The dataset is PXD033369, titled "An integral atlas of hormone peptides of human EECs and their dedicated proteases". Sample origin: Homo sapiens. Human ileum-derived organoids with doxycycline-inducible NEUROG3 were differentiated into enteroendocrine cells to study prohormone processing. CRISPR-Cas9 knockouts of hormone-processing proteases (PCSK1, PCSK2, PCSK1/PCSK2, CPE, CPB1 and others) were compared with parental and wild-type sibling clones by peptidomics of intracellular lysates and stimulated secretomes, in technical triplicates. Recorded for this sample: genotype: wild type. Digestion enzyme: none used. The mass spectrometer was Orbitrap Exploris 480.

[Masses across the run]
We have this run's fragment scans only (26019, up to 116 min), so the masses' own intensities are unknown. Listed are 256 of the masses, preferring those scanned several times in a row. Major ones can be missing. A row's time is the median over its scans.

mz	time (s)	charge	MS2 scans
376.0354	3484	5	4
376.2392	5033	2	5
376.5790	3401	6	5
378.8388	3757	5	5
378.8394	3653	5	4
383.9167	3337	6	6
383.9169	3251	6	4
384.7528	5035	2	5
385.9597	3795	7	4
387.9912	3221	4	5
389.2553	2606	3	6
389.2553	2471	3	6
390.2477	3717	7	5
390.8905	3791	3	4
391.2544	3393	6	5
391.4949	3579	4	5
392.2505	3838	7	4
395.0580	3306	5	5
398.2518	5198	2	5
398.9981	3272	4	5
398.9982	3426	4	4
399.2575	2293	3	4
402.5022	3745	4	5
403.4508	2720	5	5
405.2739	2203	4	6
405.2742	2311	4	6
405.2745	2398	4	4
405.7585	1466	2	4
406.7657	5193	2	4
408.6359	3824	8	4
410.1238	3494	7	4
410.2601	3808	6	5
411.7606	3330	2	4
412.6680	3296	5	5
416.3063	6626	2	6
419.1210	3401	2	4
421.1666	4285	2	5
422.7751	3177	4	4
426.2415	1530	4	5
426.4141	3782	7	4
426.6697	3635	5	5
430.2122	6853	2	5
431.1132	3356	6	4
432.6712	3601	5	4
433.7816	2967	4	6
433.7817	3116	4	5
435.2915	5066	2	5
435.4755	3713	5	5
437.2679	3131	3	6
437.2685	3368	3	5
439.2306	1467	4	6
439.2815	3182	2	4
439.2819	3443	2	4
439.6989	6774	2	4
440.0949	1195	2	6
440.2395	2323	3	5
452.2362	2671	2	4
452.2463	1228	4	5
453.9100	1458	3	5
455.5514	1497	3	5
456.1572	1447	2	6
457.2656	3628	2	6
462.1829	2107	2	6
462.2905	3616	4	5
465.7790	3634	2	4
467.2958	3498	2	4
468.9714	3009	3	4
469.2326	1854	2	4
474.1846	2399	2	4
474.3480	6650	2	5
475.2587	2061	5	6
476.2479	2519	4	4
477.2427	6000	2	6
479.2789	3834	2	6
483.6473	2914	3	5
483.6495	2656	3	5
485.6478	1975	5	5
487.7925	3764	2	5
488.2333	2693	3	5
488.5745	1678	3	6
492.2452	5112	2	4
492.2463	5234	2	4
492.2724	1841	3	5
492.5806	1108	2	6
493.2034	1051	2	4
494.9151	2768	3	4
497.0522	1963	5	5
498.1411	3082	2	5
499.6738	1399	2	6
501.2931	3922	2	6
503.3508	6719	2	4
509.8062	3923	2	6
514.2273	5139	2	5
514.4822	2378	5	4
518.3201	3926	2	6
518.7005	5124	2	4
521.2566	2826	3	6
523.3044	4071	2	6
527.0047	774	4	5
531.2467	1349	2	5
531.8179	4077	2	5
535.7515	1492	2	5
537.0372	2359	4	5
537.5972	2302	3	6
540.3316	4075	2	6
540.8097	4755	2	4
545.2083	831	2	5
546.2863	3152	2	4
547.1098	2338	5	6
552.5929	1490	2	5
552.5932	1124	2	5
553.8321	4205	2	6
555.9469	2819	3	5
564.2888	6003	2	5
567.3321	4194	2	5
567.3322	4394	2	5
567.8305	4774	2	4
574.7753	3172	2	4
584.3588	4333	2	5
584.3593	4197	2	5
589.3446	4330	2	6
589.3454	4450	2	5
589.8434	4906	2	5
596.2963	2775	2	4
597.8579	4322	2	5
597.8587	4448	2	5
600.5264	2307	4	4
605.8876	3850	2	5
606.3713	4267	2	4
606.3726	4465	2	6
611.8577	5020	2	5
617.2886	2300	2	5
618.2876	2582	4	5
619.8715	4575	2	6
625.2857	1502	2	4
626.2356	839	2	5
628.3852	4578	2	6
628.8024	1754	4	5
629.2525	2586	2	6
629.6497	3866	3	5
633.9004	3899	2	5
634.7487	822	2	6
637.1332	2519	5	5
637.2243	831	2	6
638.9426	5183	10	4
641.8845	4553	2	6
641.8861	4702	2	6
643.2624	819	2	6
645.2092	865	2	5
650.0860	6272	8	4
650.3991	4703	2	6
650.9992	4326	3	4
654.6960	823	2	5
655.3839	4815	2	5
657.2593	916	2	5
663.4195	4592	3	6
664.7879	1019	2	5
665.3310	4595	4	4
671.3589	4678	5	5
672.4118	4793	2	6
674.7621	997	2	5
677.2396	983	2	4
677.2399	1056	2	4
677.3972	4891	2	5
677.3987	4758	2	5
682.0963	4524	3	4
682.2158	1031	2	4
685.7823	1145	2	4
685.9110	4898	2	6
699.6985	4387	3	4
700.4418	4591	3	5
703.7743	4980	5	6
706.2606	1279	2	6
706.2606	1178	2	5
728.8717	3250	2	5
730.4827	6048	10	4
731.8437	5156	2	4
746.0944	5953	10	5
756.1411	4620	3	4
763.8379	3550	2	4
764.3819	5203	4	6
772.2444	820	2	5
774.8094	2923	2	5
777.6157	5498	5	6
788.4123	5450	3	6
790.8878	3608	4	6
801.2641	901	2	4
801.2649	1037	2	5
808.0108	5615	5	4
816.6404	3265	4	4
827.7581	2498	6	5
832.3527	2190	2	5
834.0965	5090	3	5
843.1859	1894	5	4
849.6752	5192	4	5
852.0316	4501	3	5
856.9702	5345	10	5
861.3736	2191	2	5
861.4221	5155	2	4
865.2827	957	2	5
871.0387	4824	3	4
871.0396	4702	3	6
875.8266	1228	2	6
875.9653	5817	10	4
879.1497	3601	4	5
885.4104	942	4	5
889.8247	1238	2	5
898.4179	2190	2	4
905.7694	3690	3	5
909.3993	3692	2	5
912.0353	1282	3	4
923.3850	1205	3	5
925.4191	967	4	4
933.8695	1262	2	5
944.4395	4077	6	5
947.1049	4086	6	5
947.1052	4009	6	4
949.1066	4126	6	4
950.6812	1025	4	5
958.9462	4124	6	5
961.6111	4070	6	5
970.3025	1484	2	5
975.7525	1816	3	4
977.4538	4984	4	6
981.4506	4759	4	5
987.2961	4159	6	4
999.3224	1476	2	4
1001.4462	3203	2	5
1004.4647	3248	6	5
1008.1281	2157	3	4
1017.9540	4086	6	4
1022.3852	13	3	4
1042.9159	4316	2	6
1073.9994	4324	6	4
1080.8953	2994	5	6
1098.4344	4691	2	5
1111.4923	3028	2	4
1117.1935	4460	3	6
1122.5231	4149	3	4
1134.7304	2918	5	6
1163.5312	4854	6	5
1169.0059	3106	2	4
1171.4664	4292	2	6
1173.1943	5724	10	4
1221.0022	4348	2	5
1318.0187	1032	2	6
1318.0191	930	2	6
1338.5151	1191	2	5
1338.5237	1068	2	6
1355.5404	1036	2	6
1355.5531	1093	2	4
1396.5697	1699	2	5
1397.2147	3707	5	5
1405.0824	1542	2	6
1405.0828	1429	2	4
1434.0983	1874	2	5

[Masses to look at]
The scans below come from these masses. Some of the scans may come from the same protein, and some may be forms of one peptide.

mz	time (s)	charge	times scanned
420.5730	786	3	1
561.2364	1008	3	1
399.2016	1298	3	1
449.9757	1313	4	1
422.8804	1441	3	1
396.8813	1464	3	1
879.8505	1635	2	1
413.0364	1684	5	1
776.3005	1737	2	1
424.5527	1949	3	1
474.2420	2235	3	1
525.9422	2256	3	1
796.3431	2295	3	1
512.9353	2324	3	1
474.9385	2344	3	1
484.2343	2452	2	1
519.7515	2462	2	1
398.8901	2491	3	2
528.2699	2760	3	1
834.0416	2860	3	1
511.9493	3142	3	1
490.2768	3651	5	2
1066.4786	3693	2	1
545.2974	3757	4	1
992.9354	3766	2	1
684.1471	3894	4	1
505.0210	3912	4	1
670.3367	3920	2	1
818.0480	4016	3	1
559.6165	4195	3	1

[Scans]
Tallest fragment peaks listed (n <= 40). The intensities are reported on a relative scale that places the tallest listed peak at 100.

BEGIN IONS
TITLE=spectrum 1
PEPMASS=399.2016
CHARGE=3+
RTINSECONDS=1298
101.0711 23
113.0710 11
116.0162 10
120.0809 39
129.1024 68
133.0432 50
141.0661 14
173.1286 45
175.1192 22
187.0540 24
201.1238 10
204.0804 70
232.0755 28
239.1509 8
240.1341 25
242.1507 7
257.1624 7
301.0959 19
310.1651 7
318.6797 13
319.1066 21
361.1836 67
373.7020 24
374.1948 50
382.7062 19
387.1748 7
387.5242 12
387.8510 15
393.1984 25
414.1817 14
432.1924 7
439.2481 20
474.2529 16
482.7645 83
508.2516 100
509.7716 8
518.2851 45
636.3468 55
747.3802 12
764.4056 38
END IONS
Identified fragments: 175.12 y1 +R, 361.18 y3 +GE, 508.25 y4 +F, 636.35 y5 +K, 318.68 y5++, 764.41 y6 +Q, 382.71 y6++, 439.25 y7++ +L, 482.76 y8++ +S, 518.29 y9++ +A, 232.08 b2 +C(+57.02)A, 319.11 b3 +S, 432.19 b4 +L, 310.17 y5-NH3++, 747.38 y6-NH3, 373.70 y6-H2O++, 374.19 y6-NH3++, 474.25 y8-NH3++, 509.77 y9-NH3++, 301.10 b3-H2O, 414.18 b4-H2O, 133.04 a1, 204.08 a2, 393.20 precursor-H2O+++, 173.13 internal-SL-CO, 201.12 internal-SL, 242.15 internal-LQ, 257.16 internal-QK, 101.07 Imm-Q, 120.08 Imm-F
Suggested sequence: C(+57.02)ASLQKFGER
Assignment confidence: 50%
Close rivals: C(+57.02)ASIQKFGER 50%

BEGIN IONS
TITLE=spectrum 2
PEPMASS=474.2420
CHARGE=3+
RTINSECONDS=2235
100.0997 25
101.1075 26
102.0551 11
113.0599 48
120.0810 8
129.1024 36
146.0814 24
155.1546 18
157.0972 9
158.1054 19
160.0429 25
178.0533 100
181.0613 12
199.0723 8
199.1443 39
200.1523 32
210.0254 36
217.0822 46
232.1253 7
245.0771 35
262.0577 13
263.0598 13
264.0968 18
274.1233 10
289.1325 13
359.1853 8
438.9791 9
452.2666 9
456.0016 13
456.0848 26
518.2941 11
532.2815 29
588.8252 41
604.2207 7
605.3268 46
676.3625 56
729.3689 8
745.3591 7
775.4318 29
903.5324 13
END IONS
Identified fragments: 518.29 y4, 605.33 y5 +S, 676.36 y6 +A, 775.43 y7 +V, 903.53 y8 +K, 452.27 y8++, 532.28 y9++ +C(+57.02), 588.83 y10++ +L, 245.08 b2 +DE, 745.36 b6, 102.06 y1-H2O, 217.08 a2, 101.11 Imm-K
Suggested sequence: DELC(+57.02)KVASLRET
Assignment confidence: 99%

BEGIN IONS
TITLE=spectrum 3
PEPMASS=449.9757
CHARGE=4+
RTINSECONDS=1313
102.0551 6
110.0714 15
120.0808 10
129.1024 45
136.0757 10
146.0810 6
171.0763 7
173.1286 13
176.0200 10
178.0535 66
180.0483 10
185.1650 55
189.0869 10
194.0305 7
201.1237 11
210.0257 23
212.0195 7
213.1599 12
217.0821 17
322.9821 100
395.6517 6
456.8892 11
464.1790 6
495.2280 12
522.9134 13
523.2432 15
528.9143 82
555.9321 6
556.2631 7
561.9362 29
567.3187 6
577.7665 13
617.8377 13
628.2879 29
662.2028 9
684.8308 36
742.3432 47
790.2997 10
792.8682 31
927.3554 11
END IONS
Identified fragments: 662.20 y5, 790.30 y6 +K, 395.65 y6++, 927.36 y7 +H, 464.18 y7++, 577.77 y9++ +KV, 628.29 y10++ +T, 684.83 y11++ +L, 456.89 y11+++, 742.34 y12++ +D, 495.23 y12+++, 792.87 y13++ +T, 528.91 y13+++, 561.94 y14+++ +V, 213.16 b2 +LV, 185.17 a2, 173.13 internal-VT-CO, 189.09 internal-TD-CO, 201.12 internal-VT, 217.08 internal-TD, 102.06 Imm-E, 110.07 Imm-H
Suggested sequence: LVTDLTKVHKEC(+57.02)C(+57.02)HG
Assignment confidence: 99%

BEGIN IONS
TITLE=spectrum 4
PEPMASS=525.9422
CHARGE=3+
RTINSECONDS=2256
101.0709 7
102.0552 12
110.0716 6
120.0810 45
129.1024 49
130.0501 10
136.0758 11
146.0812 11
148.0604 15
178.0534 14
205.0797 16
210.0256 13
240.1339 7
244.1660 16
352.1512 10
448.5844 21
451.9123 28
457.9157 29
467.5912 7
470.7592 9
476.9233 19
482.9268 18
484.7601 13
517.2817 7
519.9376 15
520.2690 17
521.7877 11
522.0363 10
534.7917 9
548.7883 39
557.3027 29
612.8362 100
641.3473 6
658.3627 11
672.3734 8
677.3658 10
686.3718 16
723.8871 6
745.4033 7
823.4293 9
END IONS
Identified fragments: 148.06 y1 +E, 205.08 y2 +G, 352.15 y3 +F, 484.76 b8++, 548.79 b9++ +Q, 612.84 b10++ +K, 686.37 b11++ +F, 130.05 y1-H2O, 723.89 y12-H2O++, 677.37 b11-H2O++, 519.94 precursor-H2O+++, 520.27 precursor-NH3+++, 101.07 Imm-Q, 102.06 Imm-E, 120.08 Imm-F
Suggested sequence: (-17.03)-QRLRC(+57.02)ASIQKFGE
Assignment confidence: 90%

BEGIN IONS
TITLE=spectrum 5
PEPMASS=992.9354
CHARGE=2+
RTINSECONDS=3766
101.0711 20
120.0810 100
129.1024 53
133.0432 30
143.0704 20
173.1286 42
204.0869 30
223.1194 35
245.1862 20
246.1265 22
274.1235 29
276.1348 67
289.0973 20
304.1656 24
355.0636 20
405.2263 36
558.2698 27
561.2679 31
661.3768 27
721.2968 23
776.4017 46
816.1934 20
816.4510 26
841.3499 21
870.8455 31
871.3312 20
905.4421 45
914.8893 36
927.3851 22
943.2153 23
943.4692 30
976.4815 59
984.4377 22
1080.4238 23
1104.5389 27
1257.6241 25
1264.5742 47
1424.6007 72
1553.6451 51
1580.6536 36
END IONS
Identified fragments: 245.19 y2 +LL, 661.38 y6, 776.40 y7 +D, 905.44 y8 +E, 976.48 y9 +A, 1104.54 y10 +Q, 1264.57 y11 +C(+57.02), 1424.60 y12 +C(+57.02), 1553.65 y13 +E, 841.35 y14++ +Q, 914.89 y15++ +F, 304.17 b3 +GVF, 561.27 b5 +QE, 721.30 b6 +C(+57.02), 1080.42 b9 +C(+57.02)QA, 1580.65 b14, 870.85 b15++ +C(+57.02), 927.39 b16++ +L, 129.10 a2, 246.13 internal-C(+57.02)L-CO, 274.12 internal-C(+57.02)L, 276.13 internal-FQ, 289.10 internal-C(+57.02)Q, 101.07 Imm-Q, 120.08 Imm-F, 133.04 Imm-C(cam)
Suggested sequence: GVFQEC(+57.02)C(+57.02)QAEDKGAC(+57.02)LL
Assignment confidence: 99%

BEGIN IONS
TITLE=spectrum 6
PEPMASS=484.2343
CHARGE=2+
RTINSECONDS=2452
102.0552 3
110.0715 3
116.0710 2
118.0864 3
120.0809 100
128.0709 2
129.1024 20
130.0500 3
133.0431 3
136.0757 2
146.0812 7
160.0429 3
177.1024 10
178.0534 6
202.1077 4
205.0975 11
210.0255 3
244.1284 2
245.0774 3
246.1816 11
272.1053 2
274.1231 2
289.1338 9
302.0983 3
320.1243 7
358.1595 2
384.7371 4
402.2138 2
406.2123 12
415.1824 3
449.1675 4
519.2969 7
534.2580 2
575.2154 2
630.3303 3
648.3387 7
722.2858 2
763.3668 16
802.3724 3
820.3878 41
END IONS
Identified fragments: 118.09 y1 +V, 246.18 y2 +K, 406.21 y3 +C(+57.02), 519.30 y4 +L, 648.34 y5 +E, 763.37 y6 +D, 820.39 y7 +G, 205.10 b2 +FG, 320.12 b3 +D, 449.17 b4 +E, 722.29 b6 +LC(+57.02), 630.33 y5-H2O, 802.37 y7-H2O, 177.10 a2, 245.08 internal-DE, 274.12 internal-LC(+57.02), 289.13 internal-C(+57.02)K, 302.10 internal-GDE, 358.16 internal-DEL, 415.18 internal-GDEL, 102.06 Imm-E, 120.08 Imm-F, 133.04 Imm-C(cam)
Suggested sequence: FGDELC(+57.02)KV
Assignment confidence: 99%

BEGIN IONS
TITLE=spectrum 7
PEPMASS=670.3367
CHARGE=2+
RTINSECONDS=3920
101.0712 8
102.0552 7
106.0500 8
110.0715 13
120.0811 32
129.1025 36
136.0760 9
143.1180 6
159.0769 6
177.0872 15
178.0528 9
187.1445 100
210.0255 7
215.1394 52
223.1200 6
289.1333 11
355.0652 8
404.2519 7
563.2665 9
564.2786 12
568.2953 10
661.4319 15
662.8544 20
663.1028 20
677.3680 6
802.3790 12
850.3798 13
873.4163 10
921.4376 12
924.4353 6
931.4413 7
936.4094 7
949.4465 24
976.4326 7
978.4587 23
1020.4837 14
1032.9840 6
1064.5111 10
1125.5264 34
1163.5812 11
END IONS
Identified fragments: 106.05 y1 +S, 177.09 y2 +A, 404.25 y4 +KV, 564.28 y5 +C(+57.02), 677.37 y6 +L, 921.44 y8 +DE, 978.46 y9 +G, 1125.53 y10 +F, 563.27 y10++, 215.14 b2 +TL, 936.41 b8, 1064.51 b9 +K, 1163.58 b10 +V, 159.08 y2-H2O, 187.14 a2, 289.13 internal-C(+57.02)K, 102.06 Imm-E, 120.08 Imm-F
Suggested sequence: TLFGDELC(+57.02)KVAS
Assignment confidence: 99%

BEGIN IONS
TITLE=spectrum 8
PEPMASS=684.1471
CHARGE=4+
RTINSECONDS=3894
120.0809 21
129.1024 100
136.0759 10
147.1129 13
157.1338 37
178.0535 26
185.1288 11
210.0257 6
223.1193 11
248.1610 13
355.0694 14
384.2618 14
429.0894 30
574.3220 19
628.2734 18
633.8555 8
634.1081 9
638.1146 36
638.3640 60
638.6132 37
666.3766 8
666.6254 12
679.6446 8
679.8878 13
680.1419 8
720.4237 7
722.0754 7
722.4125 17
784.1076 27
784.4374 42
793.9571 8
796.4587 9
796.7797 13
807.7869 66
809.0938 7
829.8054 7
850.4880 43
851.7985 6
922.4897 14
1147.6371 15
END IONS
Identified fragments: 147.11 y1 +K, 248.16 y2 +T, 722.41 y6, 922.49 y8 +AE, 1147.64 y10 +PK, 574.32 y10++, 722.08 y19+++, 784.11 y20+++ +W, 807.79 y21+++ +A, 850.49 y22+++ +K, 638.11 y22++++, 185.13 b2 +AL, 384.26 b4 +KA, 720.42 b13++, 793.96 b14++ +F, 796.46 b21+++, 129.10 y1-H2O, 157.13 a2, 679.64 precursor-H2O++++, 679.89 precursor-NH3++++, 120.08 Imm-F, 638.36 y22++++ isotope, 638.61 y22++++ 2nd isotope, 680.14 precursor-NH3++++ isotope, 784.44 y20+++ isotope
Suggested sequence: ALKAWSVARLSQKFPKAEFVEVTK
Assignment confidence: 90%

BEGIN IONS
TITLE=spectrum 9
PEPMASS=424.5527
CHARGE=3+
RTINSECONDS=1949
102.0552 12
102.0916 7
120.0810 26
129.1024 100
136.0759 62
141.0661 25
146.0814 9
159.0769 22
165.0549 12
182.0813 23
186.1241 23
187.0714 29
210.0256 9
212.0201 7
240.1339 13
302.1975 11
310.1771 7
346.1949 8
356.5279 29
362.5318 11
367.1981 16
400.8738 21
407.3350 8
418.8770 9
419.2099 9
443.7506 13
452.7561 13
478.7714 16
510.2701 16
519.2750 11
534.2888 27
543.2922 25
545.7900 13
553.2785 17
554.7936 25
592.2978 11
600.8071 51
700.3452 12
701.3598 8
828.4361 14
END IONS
Identified fragments: 182.08 y1 +Y, 310.18 y2 +K, 367.20 y3 +G, 553.28 y4 +W, 700.35 y5 +F, 828.44 y6 +K, 478.77 y7++ +K, 543.29 y8++ +E, 362.53 y8+++, 600.81 y9++ +D, 400.87 y9+++, 187.07 b2 +AD, 545.79 b9++, 534.29 y8-H2O++, 592.30 y9-NH3++, 701.36 b6-H2O, 159.08 a2, 418.88 precursor-NH3+++, 186.12 internal-GK, 519.28 internal-KFWG, 102.06 Imm-E, 120.08 Imm-F, 136.08 Imm-Y, 419.21 precursor-NH3+++ isotope
Suggested sequence: ADEKKFWGKY
Assignment confidence: 99%

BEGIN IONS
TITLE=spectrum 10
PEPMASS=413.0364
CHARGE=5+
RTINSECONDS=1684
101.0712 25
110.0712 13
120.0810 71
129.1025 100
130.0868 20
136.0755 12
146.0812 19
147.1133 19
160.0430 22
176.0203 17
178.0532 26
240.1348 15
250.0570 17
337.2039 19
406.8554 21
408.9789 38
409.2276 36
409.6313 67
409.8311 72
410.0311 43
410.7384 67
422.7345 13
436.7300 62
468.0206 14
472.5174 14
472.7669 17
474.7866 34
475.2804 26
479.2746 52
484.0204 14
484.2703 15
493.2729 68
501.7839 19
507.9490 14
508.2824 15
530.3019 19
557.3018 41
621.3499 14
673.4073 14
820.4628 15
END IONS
Identified fragments: 147.11 y1 +K, 673.41 y6, 337.20 y6++, 820.46 y7 +F, 410.74 y7++, 474.79 y8++ +K, 436.73 b7++, 493.27 b8++ +I, 557.30 b9++ +Q, 621.35 b10++ +K, 129.10 y1-H2O, 130.09 y1-NH3, 530.30 y9-NH3++, 484.27 b8-H2O++, 101.07 a1, 409.63 precursor-NH3^5, 120.08 Imm-F, 409.83 precursor-NH3^5 isotope, 410.03 precursor-NH3^5 2nd isotope
Suggested sequence: QRLRC(+57.02)ASIQKFGERALK
Assignment confidence: 90%

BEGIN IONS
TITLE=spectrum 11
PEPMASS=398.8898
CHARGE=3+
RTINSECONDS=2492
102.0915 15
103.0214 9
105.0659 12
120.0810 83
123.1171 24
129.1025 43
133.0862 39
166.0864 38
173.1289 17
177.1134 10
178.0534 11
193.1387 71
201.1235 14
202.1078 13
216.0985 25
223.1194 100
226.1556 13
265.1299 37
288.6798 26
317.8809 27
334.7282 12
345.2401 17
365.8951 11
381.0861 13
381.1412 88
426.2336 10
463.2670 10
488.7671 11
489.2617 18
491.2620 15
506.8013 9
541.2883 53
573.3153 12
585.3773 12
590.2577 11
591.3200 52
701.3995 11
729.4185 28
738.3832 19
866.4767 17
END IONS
Identified fragments: 166.09 y1 +F, 591.32 y5, 738.38 y6 +F, 866.48 y7 +K, 541.29 y9++ +SQ, 201.12 b2 +LS, 701.40 b6, 488.77 y8-H2O++, 489.26 y8-NH3++, 173.13 a2, 426.23 internal-PKAE, 491.26 internal-SQKF, 120.08 Imm-F
Suggested sequence: LSQKFPKAEF
Assignment confidence: 99%

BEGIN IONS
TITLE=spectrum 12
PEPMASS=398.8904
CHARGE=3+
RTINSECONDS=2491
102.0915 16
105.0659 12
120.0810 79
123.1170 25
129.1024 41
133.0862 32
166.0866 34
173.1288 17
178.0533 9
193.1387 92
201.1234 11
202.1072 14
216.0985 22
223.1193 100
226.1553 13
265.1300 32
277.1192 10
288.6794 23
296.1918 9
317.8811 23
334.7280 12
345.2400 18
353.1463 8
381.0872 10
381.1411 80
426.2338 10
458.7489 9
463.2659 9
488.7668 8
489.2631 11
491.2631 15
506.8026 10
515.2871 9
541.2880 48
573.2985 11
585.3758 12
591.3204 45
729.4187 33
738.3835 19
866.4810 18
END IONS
Same precursor as scan 11 and at about the same time. Recurring here: scan 11's b2, y1, y5, y6, y7 and y9++.
Identified fragments: 166.09 y1 +F, 591.32 y5, 738.38 y6 +F, 866.48 y7 +K, 541.29 y9++ +SQ, 201.12 b2 +LS, 515.29 b9++, 277.12 y2-H2O, 573.30 y5-H2O, 488.77 y8-H2O++, 489.26 y8-NH3++, 173.13 a2, 426.23 internal-PKAE, 491.26 internal-SQKF, 120.08 Imm-F
Suggested sequence: LSQKFPKAEF
Assignment confidence: 99%

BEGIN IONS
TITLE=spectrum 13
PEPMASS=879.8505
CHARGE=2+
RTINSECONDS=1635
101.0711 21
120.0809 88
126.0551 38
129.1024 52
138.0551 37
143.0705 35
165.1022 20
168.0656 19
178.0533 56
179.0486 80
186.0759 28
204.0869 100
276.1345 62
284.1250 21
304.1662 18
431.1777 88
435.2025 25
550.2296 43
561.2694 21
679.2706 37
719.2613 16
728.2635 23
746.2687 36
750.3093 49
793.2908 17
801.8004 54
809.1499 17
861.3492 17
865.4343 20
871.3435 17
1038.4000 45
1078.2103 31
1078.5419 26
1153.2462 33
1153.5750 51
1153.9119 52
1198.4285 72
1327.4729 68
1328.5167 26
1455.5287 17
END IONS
Relative to scan 5, the neutral mass is about 226.17 Da lighter. Shared peaks include scan 5's b3 and b5. Moved by the same mass: scan 5's y6 to 435.20 (y4 here), y7 to 550.23 (y5 here), y8 to 679.27 (y6 here), y9 to 750.31 (y7 here), y11 to 1038.40 (y9 here).
Identified fragments: 179.05 y1 +C(+57.02), 435.20 y4 +KGA, 550.23 y5 +D, 679.27 y6 +E, 750.31 y7 +A, 1038.40 y9 +C(+57.02)Q, 1198.43 y10 +C(+57.02), 1327.47 y11 +E, 1455.53 y12 +Q, 728.26 y12++, 801.80 y13++ +F, 304.17 b3 +GVF, 561.27 b5 +QE, 861.35 y8-NH3, 431.18 y8-NH3++, 719.26 y12-H2O++, 793.29 y13-NH3++, 129.10 a2, 871.34 precursor-NH3++, 276.13 internal-FQ, 101.07 Imm-Q, 120.08 Imm-F
Suggested sequence: GVFQEC(+57.02)C(+57.02)QAEDKGAC(+57.02)
Assignment confidence: 99%

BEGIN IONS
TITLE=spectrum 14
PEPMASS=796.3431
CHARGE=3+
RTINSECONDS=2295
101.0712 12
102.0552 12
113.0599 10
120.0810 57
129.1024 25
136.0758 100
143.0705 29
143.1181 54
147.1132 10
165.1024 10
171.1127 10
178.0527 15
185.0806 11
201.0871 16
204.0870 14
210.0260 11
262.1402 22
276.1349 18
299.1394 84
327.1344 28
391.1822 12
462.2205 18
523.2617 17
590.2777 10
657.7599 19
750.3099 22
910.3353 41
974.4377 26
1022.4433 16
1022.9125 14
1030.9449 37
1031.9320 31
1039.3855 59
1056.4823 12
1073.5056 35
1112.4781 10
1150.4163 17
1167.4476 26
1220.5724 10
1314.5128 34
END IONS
Identified fragments: 147.11 y1 +K, 262.14 y2 +D, 391.18 y3 +E, 462.22 y4 +A, 590.28 y5 +Q, 750.31 y6 +C(+57.02), 910.34 y7 +C(+57.02), 1039.39 y8 +E, 1167.45 y9 +Q, 1314.51 y10 +F, 657.76 y10++, 1030.94 y17++, 1112.48 y18++ +Y, 327.13 b2 +YY, 974.44 b8, 1073.51 b9 +V, 1220.57 b10 +F, 129.10 y1-H2O, 1150.42 y9-NH3, 1056.48 b9-NH3, 299.14 a2, 201.09 internal-AE, 276.13 internal-FQ, 101.07 Imm-Q, 102.06 Imm-E, 120.08 Imm-F, 136.08 Imm-Y
Suggested sequence: YYANKYNGVFQEC(+57.02)C(+57.02)QAEDK
Assignment confidence: 99%

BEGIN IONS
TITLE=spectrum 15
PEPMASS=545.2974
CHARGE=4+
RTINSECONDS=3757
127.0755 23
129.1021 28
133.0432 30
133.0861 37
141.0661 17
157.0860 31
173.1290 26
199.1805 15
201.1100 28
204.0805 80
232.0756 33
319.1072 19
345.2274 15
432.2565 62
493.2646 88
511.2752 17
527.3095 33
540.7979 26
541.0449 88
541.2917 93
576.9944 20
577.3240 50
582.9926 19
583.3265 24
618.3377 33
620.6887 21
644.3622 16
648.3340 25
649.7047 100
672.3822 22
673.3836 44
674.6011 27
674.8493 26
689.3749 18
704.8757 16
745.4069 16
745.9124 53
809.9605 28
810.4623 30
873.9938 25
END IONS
Identified fragments: 345.23 y3 +VAR, 432.26 y4 +S, 618.34 y5 +W, 689.37 y6 +A, 672.38 y12++, 745.91 y13++ +F, 809.96 y14++ +K, 873.99 y15++ +Q, 582.99 y15+++, 620.69 y16+++ +I, 649.70 y17+++ +S, 673.38 y18+++ +A, 232.08 b2 +C(+57.02)A, 319.11 b3 +S, 745.41 b13++, 133.04 a1, 204.08 a2, 540.80 precursor-H2O++++, 541.04 precursor-NH3++++, 541.29 precursor-NH3++++ isotope, 583.33 y15+++ isotope, 810.46 y14++ isotope
Suggested sequence: C(+57.02)ASIQKFGERALKAWSVAR
Assignment confidence: 99%

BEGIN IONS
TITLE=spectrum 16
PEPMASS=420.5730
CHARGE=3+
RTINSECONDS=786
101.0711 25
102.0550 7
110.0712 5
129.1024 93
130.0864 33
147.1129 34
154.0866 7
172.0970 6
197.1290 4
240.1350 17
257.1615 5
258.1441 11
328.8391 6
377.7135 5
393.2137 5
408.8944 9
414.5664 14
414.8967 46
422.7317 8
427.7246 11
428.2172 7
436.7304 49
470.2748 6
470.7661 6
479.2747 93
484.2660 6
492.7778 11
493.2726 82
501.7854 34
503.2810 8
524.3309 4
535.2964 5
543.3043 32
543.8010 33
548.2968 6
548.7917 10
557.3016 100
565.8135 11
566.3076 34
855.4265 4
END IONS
Compared with scan 10, this peptide measures about 801.45 Da lighter. Shared peaks include scan 10's b7++, b8++, b9++ and y1.
Identified fragments: 147.11 y1 +K, 393.21 b6++, 436.73 b7++ +S, 493.27 b8++ +I, 557.30 b9++ +Q, 129.10 y1-H2O, 130.09 y1-NH3, 257.16 y2-H2O, 258.14 y2-NH3, 422.73 y7-H2O++, 855.43 b7-NH3, 427.72 b7-H2O++, 428.22 b7-NH3++, 484.27 b8-H2O++, 548.30 b9-H2O++, 548.79 b9-NH3++, 101.07 a1, 414.57 precursor-H2O+++, 414.90 precursor-NH3+++
Suggested sequence: QRLRC(+57.02)ASIQK
Assignment confidence: 90%

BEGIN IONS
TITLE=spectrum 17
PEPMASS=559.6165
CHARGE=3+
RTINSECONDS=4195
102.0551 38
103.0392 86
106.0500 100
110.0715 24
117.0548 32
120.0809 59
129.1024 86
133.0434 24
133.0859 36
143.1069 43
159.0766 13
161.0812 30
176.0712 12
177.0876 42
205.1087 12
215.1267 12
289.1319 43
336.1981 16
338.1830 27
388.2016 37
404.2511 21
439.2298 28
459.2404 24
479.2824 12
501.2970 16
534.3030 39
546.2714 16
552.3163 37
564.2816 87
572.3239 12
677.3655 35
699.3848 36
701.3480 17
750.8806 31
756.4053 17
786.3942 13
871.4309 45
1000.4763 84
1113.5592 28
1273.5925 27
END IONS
Relative to scan 7, the neutral mass is about 337.17 Da heavier. Shared peaks include scan 7's y1, y2, y4, y5 and y6. Moved by the same mass: that scan's b2 to 552.32 (b5 here), b8 to 1273.59 (b11 here).
Identified fragments: 106.05 y1 +S, 177.09 y2 +A, 404.25 y4 +KV, 564.28 y5 +C(+57.02), 677.37 y6 +L, 338.18 b3 +SLH, 439.23 b4 +T, 552.32 b5 +L, 699.38 b6 +F, 756.41 b7 +G, 871.43 b8 +D, 1000.48 b9 +E, 1113.56 b10 +L, 1273.59 b11 +C(+57.02), 701.35 b12++ +K, 750.88 b13++ +V, 786.39 b14++ +A, 159.08 y2-H2O, 546.27 y5-H2O, 534.30 b5-H2O, 289.13 internal-C(+57.02)K, 388.20 internal-C(+57.02)KV, 459.24 internal-C(+57.02)KVA, 102.06 Imm-E, 110.07 Imm-H, 120.08 Imm-F, 133.04 Imm-C(cam)
Suggested sequence: SLHTLFGDELC(+57.02)KVAS
Assignment confidence: 99%

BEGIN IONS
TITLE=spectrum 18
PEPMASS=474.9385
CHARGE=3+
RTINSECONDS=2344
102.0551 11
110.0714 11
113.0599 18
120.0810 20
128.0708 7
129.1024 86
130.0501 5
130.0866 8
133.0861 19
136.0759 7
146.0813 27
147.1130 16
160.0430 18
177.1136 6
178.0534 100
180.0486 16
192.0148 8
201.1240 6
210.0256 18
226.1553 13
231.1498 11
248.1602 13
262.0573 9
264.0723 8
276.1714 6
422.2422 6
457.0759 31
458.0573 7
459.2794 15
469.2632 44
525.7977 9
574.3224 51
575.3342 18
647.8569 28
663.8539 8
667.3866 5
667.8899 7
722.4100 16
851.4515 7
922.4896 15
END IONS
Compared with scan 8, this peptide measures about 1310.77 Da lighter. The peaks in common include that scan's y1, y2, y6, y8 and y10++.
Identified fragments: 147.11 y1 +K, 248.16 y2 +T, 722.41 y6, 851.45 y7 +E, 922.49 y8 +A, 525.80 y9++ +K, 574.32 y10++ +P, 647.86 y11++ +F, 276.17 b2 +KF, 129.10 y1-H2O, 130.09 y1-NH3, 469.26 precursor-NH3+++, 102.06 Imm-E, 120.08 Imm-F
Suggested sequence: KFPKAEFVEVTK
Assignment confidence: 99%

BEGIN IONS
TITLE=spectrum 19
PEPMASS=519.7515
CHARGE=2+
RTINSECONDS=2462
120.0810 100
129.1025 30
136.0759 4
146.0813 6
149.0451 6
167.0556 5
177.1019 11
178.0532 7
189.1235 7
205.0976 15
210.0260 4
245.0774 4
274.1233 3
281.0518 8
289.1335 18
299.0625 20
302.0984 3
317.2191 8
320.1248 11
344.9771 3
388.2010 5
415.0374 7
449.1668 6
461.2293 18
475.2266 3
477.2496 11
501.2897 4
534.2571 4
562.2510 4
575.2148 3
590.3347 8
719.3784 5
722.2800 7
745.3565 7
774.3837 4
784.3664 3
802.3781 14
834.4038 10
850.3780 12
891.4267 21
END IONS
Compared with scan 6, the neutral mass is about 71.03 Da heavier. Recurring here: that scan's b2, b3, b4 and b6. Moved by the same mass: scan 6's y1 to 189.12 (y2 here), y2 to 317.22 (y3 here), y3 to 477.25 (y4 here), y4 to 590.33 (y5 here), y5 to 719.38 (y6 here).
Identified fragments: 189.12 y2 +VA, 317.22 y3 +K, 477.25 y4 +C(+57.02), 590.33 y5 +L, 719.38 y6 +E, 834.40 y7 +D, 891.43 y8 +G, 205.10 b2 +FG, 320.12 b3 +D, 449.17 b4 +E, 562.25 b5 +L, 722.28 b6 +C(+57.02), 850.38 b7 +K, 475.23 b8++ +V, 177.10 a2, 534.26 a5, 245.08 internal-DE, 274.12 internal-LC(+57.02), 289.13 internal-C(+57.02)K, 302.10 internal-GDE, 388.20 internal-C(+57.02)KV, 501.29 internal-LC(+57.02)KV, 120.08 Imm-F
Suggested sequence: FGDELC(+57.02)KVA
Assignment confidence: 99%

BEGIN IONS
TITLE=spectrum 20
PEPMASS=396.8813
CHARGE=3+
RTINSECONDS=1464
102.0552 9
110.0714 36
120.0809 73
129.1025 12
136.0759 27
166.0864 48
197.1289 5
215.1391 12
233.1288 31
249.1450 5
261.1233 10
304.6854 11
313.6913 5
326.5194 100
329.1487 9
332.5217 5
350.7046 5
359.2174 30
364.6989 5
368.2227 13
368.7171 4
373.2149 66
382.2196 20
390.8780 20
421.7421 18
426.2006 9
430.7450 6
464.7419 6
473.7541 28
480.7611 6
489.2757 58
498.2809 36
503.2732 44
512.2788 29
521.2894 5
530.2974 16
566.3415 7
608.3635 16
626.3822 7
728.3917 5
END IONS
Identified fragments: 166.09 y1 +F, 329.15 y2 +Y, 426.20 y3 +P, 473.75 y7++, 530.30 y8++ +I, 626.38 b5, 313.69 b5++, 382.22 b6++ +H, 430.75 b7++ +P, 512.28 b8++ +Y, 608.36 b5-H2O, 304.69 b5-H2O++, 373.21 b6-H2O++, 421.74 b7-H2O++, 503.27 b8-H2O++, 102.06 a1, 215.14 a2, 390.88 precursor-H2O+++, 233.13 internal-PY-CO, 261.12 internal-PY, 110.07 Imm-H, 120.08 Imm-F, 136.08 Imm-Y
Suggested sequence: EIARRHPYF
Assignment confidence: 99%

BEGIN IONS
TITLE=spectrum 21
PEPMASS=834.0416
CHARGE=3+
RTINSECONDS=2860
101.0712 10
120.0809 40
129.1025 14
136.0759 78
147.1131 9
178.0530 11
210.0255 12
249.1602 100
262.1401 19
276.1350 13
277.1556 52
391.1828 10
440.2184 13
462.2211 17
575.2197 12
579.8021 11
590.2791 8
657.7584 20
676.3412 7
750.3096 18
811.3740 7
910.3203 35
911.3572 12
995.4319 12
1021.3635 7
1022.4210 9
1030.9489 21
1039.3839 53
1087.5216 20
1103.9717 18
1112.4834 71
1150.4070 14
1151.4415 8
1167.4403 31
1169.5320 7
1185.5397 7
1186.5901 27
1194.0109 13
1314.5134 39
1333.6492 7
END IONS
Compared with scan 14, the neutral mass is about 113.10 Da heavier. Recurring here: that scan's y5, y6, y8, y9, y10, y10++, y17++ and y18++. Moved by the same mass: scan 14's b2 to 440.22 (b3 here), b8 to 1087.52 (b9 here), b9 to 1186.59 (b10 here), b10 to 1333.65 (b11 here).
Identified fragments: 147.11 y1 +K, 262.14 y2 +D, 391.18 y3 +E, 462.22 y4 +A, 590.28 y5 +Q, 750.31 y6 +C(+57.02), 1039.38 y8 +EC(+57.02), 1167.44 y9 +Q, 1314.51 y10 +F, 657.76 y10++, 995.43 y16++, 1030.95 y17++ +A, 1112.48 y18++ +Y, 1194.01 y19++ +Y, 277.16 b2 +LY, 440.22 b3 +Y, 1087.52 b9, 1186.59 b10 +V, 1333.65 b11 +F, 129.10 y1-H2O, 1021.36 y8-H2O, 1150.41 y9-NH3, 575.22 y9-H2O++, 1103.97 y18-NH3++, 249.16 a2, 276.14 internal-FQ, 101.07 Imm-Q, 120.08 Imm-F, 136.08 Imm-Y
Suggested sequence: LYYANKYNGVFQEC(+57.02)C(+57.02)QAEDK
Assignment confidence: 99%

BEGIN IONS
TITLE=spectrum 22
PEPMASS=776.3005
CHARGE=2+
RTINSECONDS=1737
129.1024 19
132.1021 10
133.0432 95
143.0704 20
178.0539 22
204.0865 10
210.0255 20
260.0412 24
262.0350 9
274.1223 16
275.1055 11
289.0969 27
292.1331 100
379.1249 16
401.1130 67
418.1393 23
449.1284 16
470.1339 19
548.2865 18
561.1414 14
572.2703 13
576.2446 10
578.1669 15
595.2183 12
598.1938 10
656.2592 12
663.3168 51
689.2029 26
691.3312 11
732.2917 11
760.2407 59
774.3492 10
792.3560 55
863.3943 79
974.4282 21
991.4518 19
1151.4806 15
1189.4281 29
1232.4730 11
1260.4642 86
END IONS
Identified fragments: 132.10 y1 +L, 292.13 y2 +C(+57.02), 548.29 y5 +KGA, 663.32 y6 +D, 792.36 y7 +E, 863.39 y8 +A, 991.45 y9 +Q, 1151.48 y10 +C(+57.02), 576.24 y10++, 656.26 y11++ +C(+57.02), 401.11 b3 +(-17.03)-QEC(+57.02), 561.14 b4 +C(+57.02), 689.20 b5 +Q, 760.24 b6 +A, 1189.43 b10, 595.22 b10++, 1260.46 b11 +A, 274.12 y2-H2O, 774.35 y7-H2O, 974.43 y9-NH3, 1232.47 a11, 289.10 internal-C(+57.02)Q, 449.13 internal-C(+57.02)C(+57.02)Q, 578.17 internal-EC(+57.02)C(+57.02)Q, 133.04 Imm-C(cam)
Suggested sequence: (-17.03)-QEC(+57.02)C(+57.02)QAEDKGAC(+57.02)L
Assignment confidence: 99%

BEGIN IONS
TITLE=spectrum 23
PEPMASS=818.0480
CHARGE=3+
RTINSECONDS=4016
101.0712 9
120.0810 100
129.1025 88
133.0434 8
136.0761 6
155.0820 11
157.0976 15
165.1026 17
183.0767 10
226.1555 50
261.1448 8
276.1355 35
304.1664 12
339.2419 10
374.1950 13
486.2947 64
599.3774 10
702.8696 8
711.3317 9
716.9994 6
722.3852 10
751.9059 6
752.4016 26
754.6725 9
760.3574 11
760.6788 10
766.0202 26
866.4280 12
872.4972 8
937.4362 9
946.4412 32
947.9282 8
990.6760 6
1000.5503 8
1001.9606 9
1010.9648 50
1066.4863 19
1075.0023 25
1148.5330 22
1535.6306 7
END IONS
Compared with scan 5, the neutral mass is about 467.27 Da heavier. The peaks in common include that scan's b3. Shifted by that mass, divided by the ion's charge: that scan's y14++ to 1075.00 (y18++ here), y15++ to 1148.53 (y19++ here).
Identified fragments: 261.14 y2 +IE, 486.29 y4 +PK, 599.38 y5 +L, 872.50 y7 +C(+57.02)L, 1000.55 y9 +GA, 722.39 y13++, 866.43 y15++ +C(+57.02)Q, 946.44 y16++ +C(+57.02), 1010.96 y17++ +E, 1075.00 y18++ +Q, 717.00 y18+++, 1148.53 y19++ +F, 766.02 y19+++, 157.10 b2 +GV, 304.17 b3 +F, 937.44 y16-H2O++, 1001.96 y17-H2O++, 1066.49 y18-NH3++, 129.10 a2, 226.16 internal-PK, 276.14 internal-FQ, 339.24 internal-LPK, 101.07 Imm-Q, 120.08 Imm-F, 133.04 Imm-C(cam)
Suggested sequence: GVFQEC(+57.02)C(+57.02)QAEDKGAC(+57.02)LLPKIE
Assignment confidence: 99%

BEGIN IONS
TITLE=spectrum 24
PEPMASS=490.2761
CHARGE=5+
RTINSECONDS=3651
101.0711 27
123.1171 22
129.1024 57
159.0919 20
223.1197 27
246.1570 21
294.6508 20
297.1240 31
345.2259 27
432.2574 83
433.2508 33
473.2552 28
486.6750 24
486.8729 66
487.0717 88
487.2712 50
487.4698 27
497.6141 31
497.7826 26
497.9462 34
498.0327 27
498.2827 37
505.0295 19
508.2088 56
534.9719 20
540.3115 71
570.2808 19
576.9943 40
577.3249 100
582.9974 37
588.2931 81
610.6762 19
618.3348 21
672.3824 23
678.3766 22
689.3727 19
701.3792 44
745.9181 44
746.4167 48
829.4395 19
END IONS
Relative to scan 15, this peptide measures about 269.18 Da heavier. Recurring here: that scan's y3, y4, y5, y6, y12++, y13++ and y15+++. Shifted by that mass: scan 15's b3 to 588.29 (b5 here).
Identified fragments: 246.16 y2 +AR, 345.23 y3 +V, 432.26 y4 +S, 618.33 y5 +W, 689.37 y6 +A, 672.38 y12++, 745.92 y13++ +F, 497.61 y13+++, 540.31 y14+++ +K, 583.00 y15+++ +Q, 588.29 b5, 294.65 b5++, 701.38 b6 +I, 829.44 b7 +Q, 610.68 b16+++, 570.28 b5-H2O, 486.68 precursor-H2O^5, 486.87 precursor-NH3^5, 473.26 internal-KAWS, 101.07 Imm-Q, 159.09 Imm-W, 487.07 precursor-NH3^5 isotope, 487.27 precursor-NH3^5 2nd isotope, 487.47 precursor-NH3^5 3rd isotope, 497.95 y13+++ isotope, 498.28 y13+++ 2nd isotope, 746.42 y13++ isotope
Suggested sequence: LRC(+57.02)ASIQKFGERALKAWSVAR
Assignment confidence: 99%

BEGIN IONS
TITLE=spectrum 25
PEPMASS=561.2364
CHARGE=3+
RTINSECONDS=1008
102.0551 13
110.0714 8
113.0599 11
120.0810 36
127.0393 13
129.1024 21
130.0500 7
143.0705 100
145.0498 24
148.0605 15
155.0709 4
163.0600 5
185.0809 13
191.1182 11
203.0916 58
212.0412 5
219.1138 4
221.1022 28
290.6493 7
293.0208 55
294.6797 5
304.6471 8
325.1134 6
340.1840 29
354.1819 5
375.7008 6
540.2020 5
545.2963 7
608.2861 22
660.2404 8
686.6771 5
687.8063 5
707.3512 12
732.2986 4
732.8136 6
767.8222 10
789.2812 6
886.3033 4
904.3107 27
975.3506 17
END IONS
Identified fragments: 148.06 y1 +E, 660.24 y6, 789.28 y7 +E, 904.31 y8 +D, 975.35 y9 +A, 732.30 y13++, 219.11 b2 +FA, 608.29 b5 +KTC(+57.02), 304.65 b5++, 707.35 b6 +V, 354.18 b6++, 687.81 b13++, 767.82 b14++ +C(+57.02), 130.05 y1-H2O, 886.30 y8-H2O, 191.12 a2, 102.06 Imm-E, 110.07 Imm-H, 120.08 Imm-F
Suggested sequence: FAKTC(+57.02)VADESHAGC(+57.02)E
Assignment confidence: 99%

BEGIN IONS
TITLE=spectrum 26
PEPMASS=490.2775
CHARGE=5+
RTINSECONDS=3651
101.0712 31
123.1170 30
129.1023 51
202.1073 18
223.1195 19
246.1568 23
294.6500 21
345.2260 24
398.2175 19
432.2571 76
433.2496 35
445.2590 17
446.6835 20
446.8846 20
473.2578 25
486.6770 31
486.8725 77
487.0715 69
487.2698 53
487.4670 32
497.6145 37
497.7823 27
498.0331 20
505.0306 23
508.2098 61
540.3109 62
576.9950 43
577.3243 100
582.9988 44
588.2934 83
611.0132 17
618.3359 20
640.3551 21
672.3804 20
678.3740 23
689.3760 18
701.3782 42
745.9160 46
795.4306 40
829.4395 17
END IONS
Same precursor as scan 24 and at about the same time. The peaks in common include scan 24's y4, y5, y6, y12++, y13++, y13+++, y14+++ and y15+++.
Identified fragments: 246.16 y2 +AR, 345.23 y3 +V, 432.26 y4 +S, 618.34 y5 +W, 689.38 y6 +A, 672.38 y12++, 745.92 y13++ +F, 497.61 y13+++, 540.31 y14+++ +K, 583.00 y15+++ +Q, 588.29 b5, 294.65 b5++, 701.38 b6 +I, 829.44 b7 +Q, 486.68 precursor-H2O^5, 486.87 precursor-NH3^5, 101.07 Imm-Q, 487.07 precursor-NH3^5 isotope, 487.27 precursor-NH3^5 2nd isotope, 487.47 precursor-NH3^5 3rd isotope
Suggested sequence: LRC(+57.02)ASIQKFGERALKAWSVAR
Assignment confidence: 99%

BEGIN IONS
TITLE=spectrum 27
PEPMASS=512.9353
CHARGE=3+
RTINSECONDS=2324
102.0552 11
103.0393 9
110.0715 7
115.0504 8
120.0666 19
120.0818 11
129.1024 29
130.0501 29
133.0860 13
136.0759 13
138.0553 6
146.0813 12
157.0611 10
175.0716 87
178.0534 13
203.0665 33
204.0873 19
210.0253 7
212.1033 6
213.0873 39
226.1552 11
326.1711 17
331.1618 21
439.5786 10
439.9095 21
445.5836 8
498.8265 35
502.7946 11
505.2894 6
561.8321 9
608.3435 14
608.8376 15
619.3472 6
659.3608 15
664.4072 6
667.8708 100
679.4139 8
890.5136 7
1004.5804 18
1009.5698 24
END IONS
Identified fragments: 120.07 y1 +T, 331.16 y3 +PN, 1009.57 y9, 505.29 y9++, 561.83 y10++ +L, 619.35 y11++ +D, 667.87 y12++ +P, 445.58 y12+++, 203.07 b2 +DS, 102.06 y1-H2O, 659.36 y12-NH3++, 175.07 a2, 212.10 internal-PN, 213.09 internal-PD, 226.16 internal-PK, 326.17 internal-PDL, 664.41 internal-PDLPKL, 679.41 internal-PKLKPD
Suggested sequence: DSPDLPKLKPDPNT
Assignment confidence: 90%

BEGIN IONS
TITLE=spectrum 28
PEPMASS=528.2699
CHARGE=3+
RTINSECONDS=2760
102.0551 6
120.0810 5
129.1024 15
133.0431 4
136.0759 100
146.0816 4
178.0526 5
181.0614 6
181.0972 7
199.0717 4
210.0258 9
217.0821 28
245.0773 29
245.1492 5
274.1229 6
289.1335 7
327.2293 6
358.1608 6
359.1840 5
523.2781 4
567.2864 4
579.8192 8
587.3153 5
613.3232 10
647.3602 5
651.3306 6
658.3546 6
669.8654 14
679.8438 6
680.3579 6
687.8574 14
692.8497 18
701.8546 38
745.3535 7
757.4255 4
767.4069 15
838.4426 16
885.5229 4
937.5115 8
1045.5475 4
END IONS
Against scan 2, this peptide measures about 162.08 Da heavier. The peaks in common include that scan's b2 and b6. Shifted by that mass, divided by the ion's charge: scan 2's y5 to 767.41 (y6 here), y6 to 838.44 (y7 here), y7 to 937.51 (y8 here), y9++ to 613.32 (y10++ here), y10++ to 669.87 (y11++ here).
Identified fragments: 181.10 y1 +Y-(-0.98), 567.29 y4 +RET, 767.41 y6 +SL, 838.44 y7 +A, 937.51 y8 +V, 613.32 y10++ +C(+57.02)K, 669.87 y11++ +L, 245.08 b2 +DE, 358.16 b3 +L, 745.35 b6 +C(+57.02)KV, 651.33 b11++, 701.85 b12++ +T, 692.85 b12-H2O++, 217.08 a2, 274.12 internal-LC(+57.02), 289.13 internal-C(+57.02)K, 102.06 Imm-E, 133.04 Imm-C(cam), 136.08 Imm-Y
Suggested sequence: DELC(+57.02)KVASLRETY-(-0.98)
Assignment confidence: 99%

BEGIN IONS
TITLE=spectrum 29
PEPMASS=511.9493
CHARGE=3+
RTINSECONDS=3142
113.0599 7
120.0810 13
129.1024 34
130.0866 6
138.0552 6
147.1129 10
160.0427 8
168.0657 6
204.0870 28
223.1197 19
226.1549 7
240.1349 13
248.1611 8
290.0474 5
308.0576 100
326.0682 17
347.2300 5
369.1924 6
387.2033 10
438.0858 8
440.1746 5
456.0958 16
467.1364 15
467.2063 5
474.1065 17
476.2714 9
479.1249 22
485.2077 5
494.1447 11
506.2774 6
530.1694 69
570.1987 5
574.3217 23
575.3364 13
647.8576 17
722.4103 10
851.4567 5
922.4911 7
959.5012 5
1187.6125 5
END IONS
Relative to scan 18, this peptide measures about 111.03 Da heavier. Shared peaks include that scan's y1, y2, y6, y7, y8, y10++ and y11++. Shifted by that mass: that scan's b2 to 387.20 (b3 here).
Identified fragments: 147.11 y1 +K, 248.16 y2 +T, 347.23 y3 +V, 476.27 y4 +E, 575.34 y5 +V, 722.41 y6 +F, 851.46 y7 +E, 922.49 y8 +A, 574.32 y10++ +PK, 647.86 y11++ +F, 240.13 b2 +(-17.03)-QK, 387.20 b3 +F, 959.50 b8, 1187.61 b10 +VE, 129.10 y1-H2O, 130.09 y1-NH3, 369.19 b3-H2O, 506.28 precursor-NH3+++, 120.08 Imm-F
Suggested sequence: (-17.03)-QKFPKAEFVEVTK
Assignment confidence: 99%

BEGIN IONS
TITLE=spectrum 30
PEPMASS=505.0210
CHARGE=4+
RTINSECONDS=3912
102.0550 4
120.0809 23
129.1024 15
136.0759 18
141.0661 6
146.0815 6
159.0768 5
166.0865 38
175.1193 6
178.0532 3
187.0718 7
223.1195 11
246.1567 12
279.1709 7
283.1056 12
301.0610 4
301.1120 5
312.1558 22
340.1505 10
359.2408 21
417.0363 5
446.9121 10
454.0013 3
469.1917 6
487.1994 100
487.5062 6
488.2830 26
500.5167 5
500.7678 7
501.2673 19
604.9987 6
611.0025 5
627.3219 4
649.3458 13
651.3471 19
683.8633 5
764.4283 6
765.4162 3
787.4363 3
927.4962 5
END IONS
Relative to scan 9, the neutral mass is about 745.42 Da heavier. Shared peaks include that scan's b2. Moved by the same mass, divided by the ion's charge: that scan's y1 to 927.50 (y7 here), y8+++ to 611.00 (y14+++ here), y9+++ to 649.35 (y15+++ here).
Identified fragments: 175.12 y1 +R, 246.16 y2 +A, 359.24 y3 +I, 488.28 y4 +E, 651.35 y5 +Y, 764.43 y6 +L, 927.50 y7 +Y, 787.44 y12++, 611.00 y14+++ +EK, 649.35 y15+++ +D, 187.07 b2 +AD, 627.32 b10++, 683.86 b11++ +L, 159.08 a2, 500.52 precursor-H2O++++, 500.77 precursor-NH3++++, 501.27 internal-DEKK, 102.06 Imm-E, 120.08 Imm-F, 136.08 Imm-Y
Suggested sequence: ADEKKFWGKYLYEIAR
Assignment confidence: 99%

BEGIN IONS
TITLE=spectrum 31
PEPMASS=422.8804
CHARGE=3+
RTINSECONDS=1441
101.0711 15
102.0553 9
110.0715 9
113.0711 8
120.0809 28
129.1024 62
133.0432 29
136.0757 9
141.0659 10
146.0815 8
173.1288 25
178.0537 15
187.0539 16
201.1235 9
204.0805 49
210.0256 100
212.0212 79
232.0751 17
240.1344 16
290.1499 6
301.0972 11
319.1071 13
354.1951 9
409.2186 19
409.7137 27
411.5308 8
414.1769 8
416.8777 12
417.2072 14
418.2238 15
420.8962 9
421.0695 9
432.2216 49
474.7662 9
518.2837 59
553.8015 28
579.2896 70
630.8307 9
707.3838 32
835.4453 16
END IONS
Identified fragments: 432.22 y4, 579.29 y5 +F, 290.15 y5++, 707.38 y6 +K, 354.20 y6++, 835.45 y7 +Q, 418.22 y7++, 474.77 y8++ +L, 518.28 y9++ +S, 553.80 y10++ +A, 232.08 b2 +C(+57.02)A, 319.11 b3 +S, 409.22 y7-H2O++, 409.71 y7-NH3++, 301.10 b3-H2O, 414.18 b4-H2O, 133.04 a1, 204.08 a2, 416.88 precursor-H2O+++, 417.21 precursor-NH3+++, 173.13 internal-SL-CO, 201.12 internal-SL, 101.07 Imm-Q, 102.06 Imm-E, 120.08 Imm-F
Suggested sequence: C(+57.02)ASLQKFGERA
Assignment confidence: 50%
Close rivals: C(+57.02)ASIQKFGERA 50%

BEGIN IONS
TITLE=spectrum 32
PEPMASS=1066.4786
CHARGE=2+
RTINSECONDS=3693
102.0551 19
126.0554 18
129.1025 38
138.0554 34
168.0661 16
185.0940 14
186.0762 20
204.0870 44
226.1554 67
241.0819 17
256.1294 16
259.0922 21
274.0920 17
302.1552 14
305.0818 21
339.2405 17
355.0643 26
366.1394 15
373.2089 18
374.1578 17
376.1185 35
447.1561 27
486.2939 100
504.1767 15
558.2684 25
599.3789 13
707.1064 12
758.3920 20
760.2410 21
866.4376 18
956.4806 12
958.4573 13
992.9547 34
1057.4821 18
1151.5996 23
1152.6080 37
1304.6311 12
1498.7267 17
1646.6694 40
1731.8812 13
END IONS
Identified fragments: 486.29 y4, 599.38 y5 +L, 241.08 b2 +(-17.03)-QE, 760.24 b6, 1646.67 b14, 992.95 b17++ +PKI, 1057.48 precursor-H2O++, 339.24 internal-LPK, 102.06 Imm-E
Suggested sequence: (-17.03)-QEC(+57.02)C(+57.02)QAEDKGAC(+57.02)LLPKIE
Assignment confidence: 90%

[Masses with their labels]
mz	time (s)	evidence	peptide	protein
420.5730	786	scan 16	QRLRC(+57.02)ASIQK	ALB of Bos taurus, a contaminant
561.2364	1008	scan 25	FAKTC(+57.02)VADESHAGC(+57.02)E	ALB of Bos taurus, a contaminant
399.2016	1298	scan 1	C(+57.02)ASLQKFGER (I or L uncertain)	ALB of Bos taurus, a contaminant
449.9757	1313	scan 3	LVTDLTKVHKEC(+57.02)C(+57.02)HG	ALB of Bos taurus, a contaminant
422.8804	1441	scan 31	C(+57.02)ASLQKFGERA (I or L uncertain)	ALB of Bos taurus, a contaminant
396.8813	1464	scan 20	EIARRHPYF	ALB of Bos taurus, a contaminant
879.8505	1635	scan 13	GVFQEC(+57.02)C(+57.02)QAEDKGAC(+57.02)	ALB of Bos taurus, a contaminant
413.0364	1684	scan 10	QRLRC(+57.02)ASIQKFGERALK	ALB of Bos taurus, a contaminant
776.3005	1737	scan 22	(-17.03)-QEC(+57.02)C(+57.02)QAEDKGAC(+57.02)L	ALB of Bos taurus, a contaminant
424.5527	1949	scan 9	ADEKKFWGKY	ALB of Bos taurus, a contaminant
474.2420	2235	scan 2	DELC(+57.02)KVASLRET	ALB of Bos taurus, a contaminant
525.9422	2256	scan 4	(-17.03)-QRLRC(+57.02)ASIQKFGE	ALB of Bos taurus, a contaminant
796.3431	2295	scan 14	YYANKYNGVFQEC(+57.02)C(+57.02)QAEDK	ALB of Bos taurus, a contaminant
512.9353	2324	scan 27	DSPDLPKLKPDPNT	ALB of Bos taurus, a contaminant
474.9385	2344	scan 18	KFPKAEFVEVTK	ALB of Bos taurus, a contaminant
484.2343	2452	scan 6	FGDELC(+57.02)KV	ALB of Bos taurus, a contaminant
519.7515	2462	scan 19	FGDELC(+57.02)KVA	ALB of Bos taurus, a contaminant
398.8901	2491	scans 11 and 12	LSQKFPKAEF	ALB of Bos taurus, a contaminant
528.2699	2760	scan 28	DELC(+57.02)KVASLRETY-(-0.98)	ALB of Bos taurus, a contaminant
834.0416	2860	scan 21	LYYANKYNGVFQEC(+57.02)C(+57.02)QAEDK	ALB of Bos taurus, a contaminant
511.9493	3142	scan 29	(-17.03)-QKFPKAEFVEVTK	ALB of Bos taurus, a contaminant
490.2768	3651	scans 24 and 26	LRC(+57.02)ASIQKFGERALKAWSVAR	ALB of Bos taurus, a contaminant
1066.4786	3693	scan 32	(-17.03)-QEC(+57.02)C(+57.02)QAEDKGAC(+57.02)LLPKIE	ALB of Bos taurus, a contaminant
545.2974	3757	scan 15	C(+57.02)ASIQKFGERALKAWSVAR	ALB of Bos taurus, a contaminant
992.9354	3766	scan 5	GVFQEC(+57.02)C(+57.02)QAEDKGAC(+57.02)LL	ALB of Bos taurus, a contaminant
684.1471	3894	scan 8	ALKAWSVARLSQKFPKAEFVEVTK	ALB of Bos taurus, a contaminant
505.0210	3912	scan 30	ADEKKFWGKYLYEIAR	ALB of Bos taurus, a contaminant
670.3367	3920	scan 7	TLFGDELC(+57.02)KVAS	ALB of Bos taurus, a contaminant
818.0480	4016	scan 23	GVFQEC(+57.02)C(+57.02)QAEDKGAC(+57.02)LLPKIE	ALB of Bos taurus, a contaminant
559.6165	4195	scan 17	SLHTLFGDELC(+57.02)KVAS	ALB of Bos taurus, a contaminant

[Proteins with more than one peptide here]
- Scans 1, 2, 3, 4, 5, 6, 7, 8, 9, 10, 11, 12, 13, 14, 15, 16, 17, 18, 19, 20, 21, 22, 23, 24, 25, 26, 27, 28, 29, 30, 31 and 32: 30 peptides of Albumin (ALB, P02769, Bos taurus), a common contaminant. These scans cover residues 73-87, 89-108, 132-145, 152-172, 178-206 and 219-271 of its 607 residues.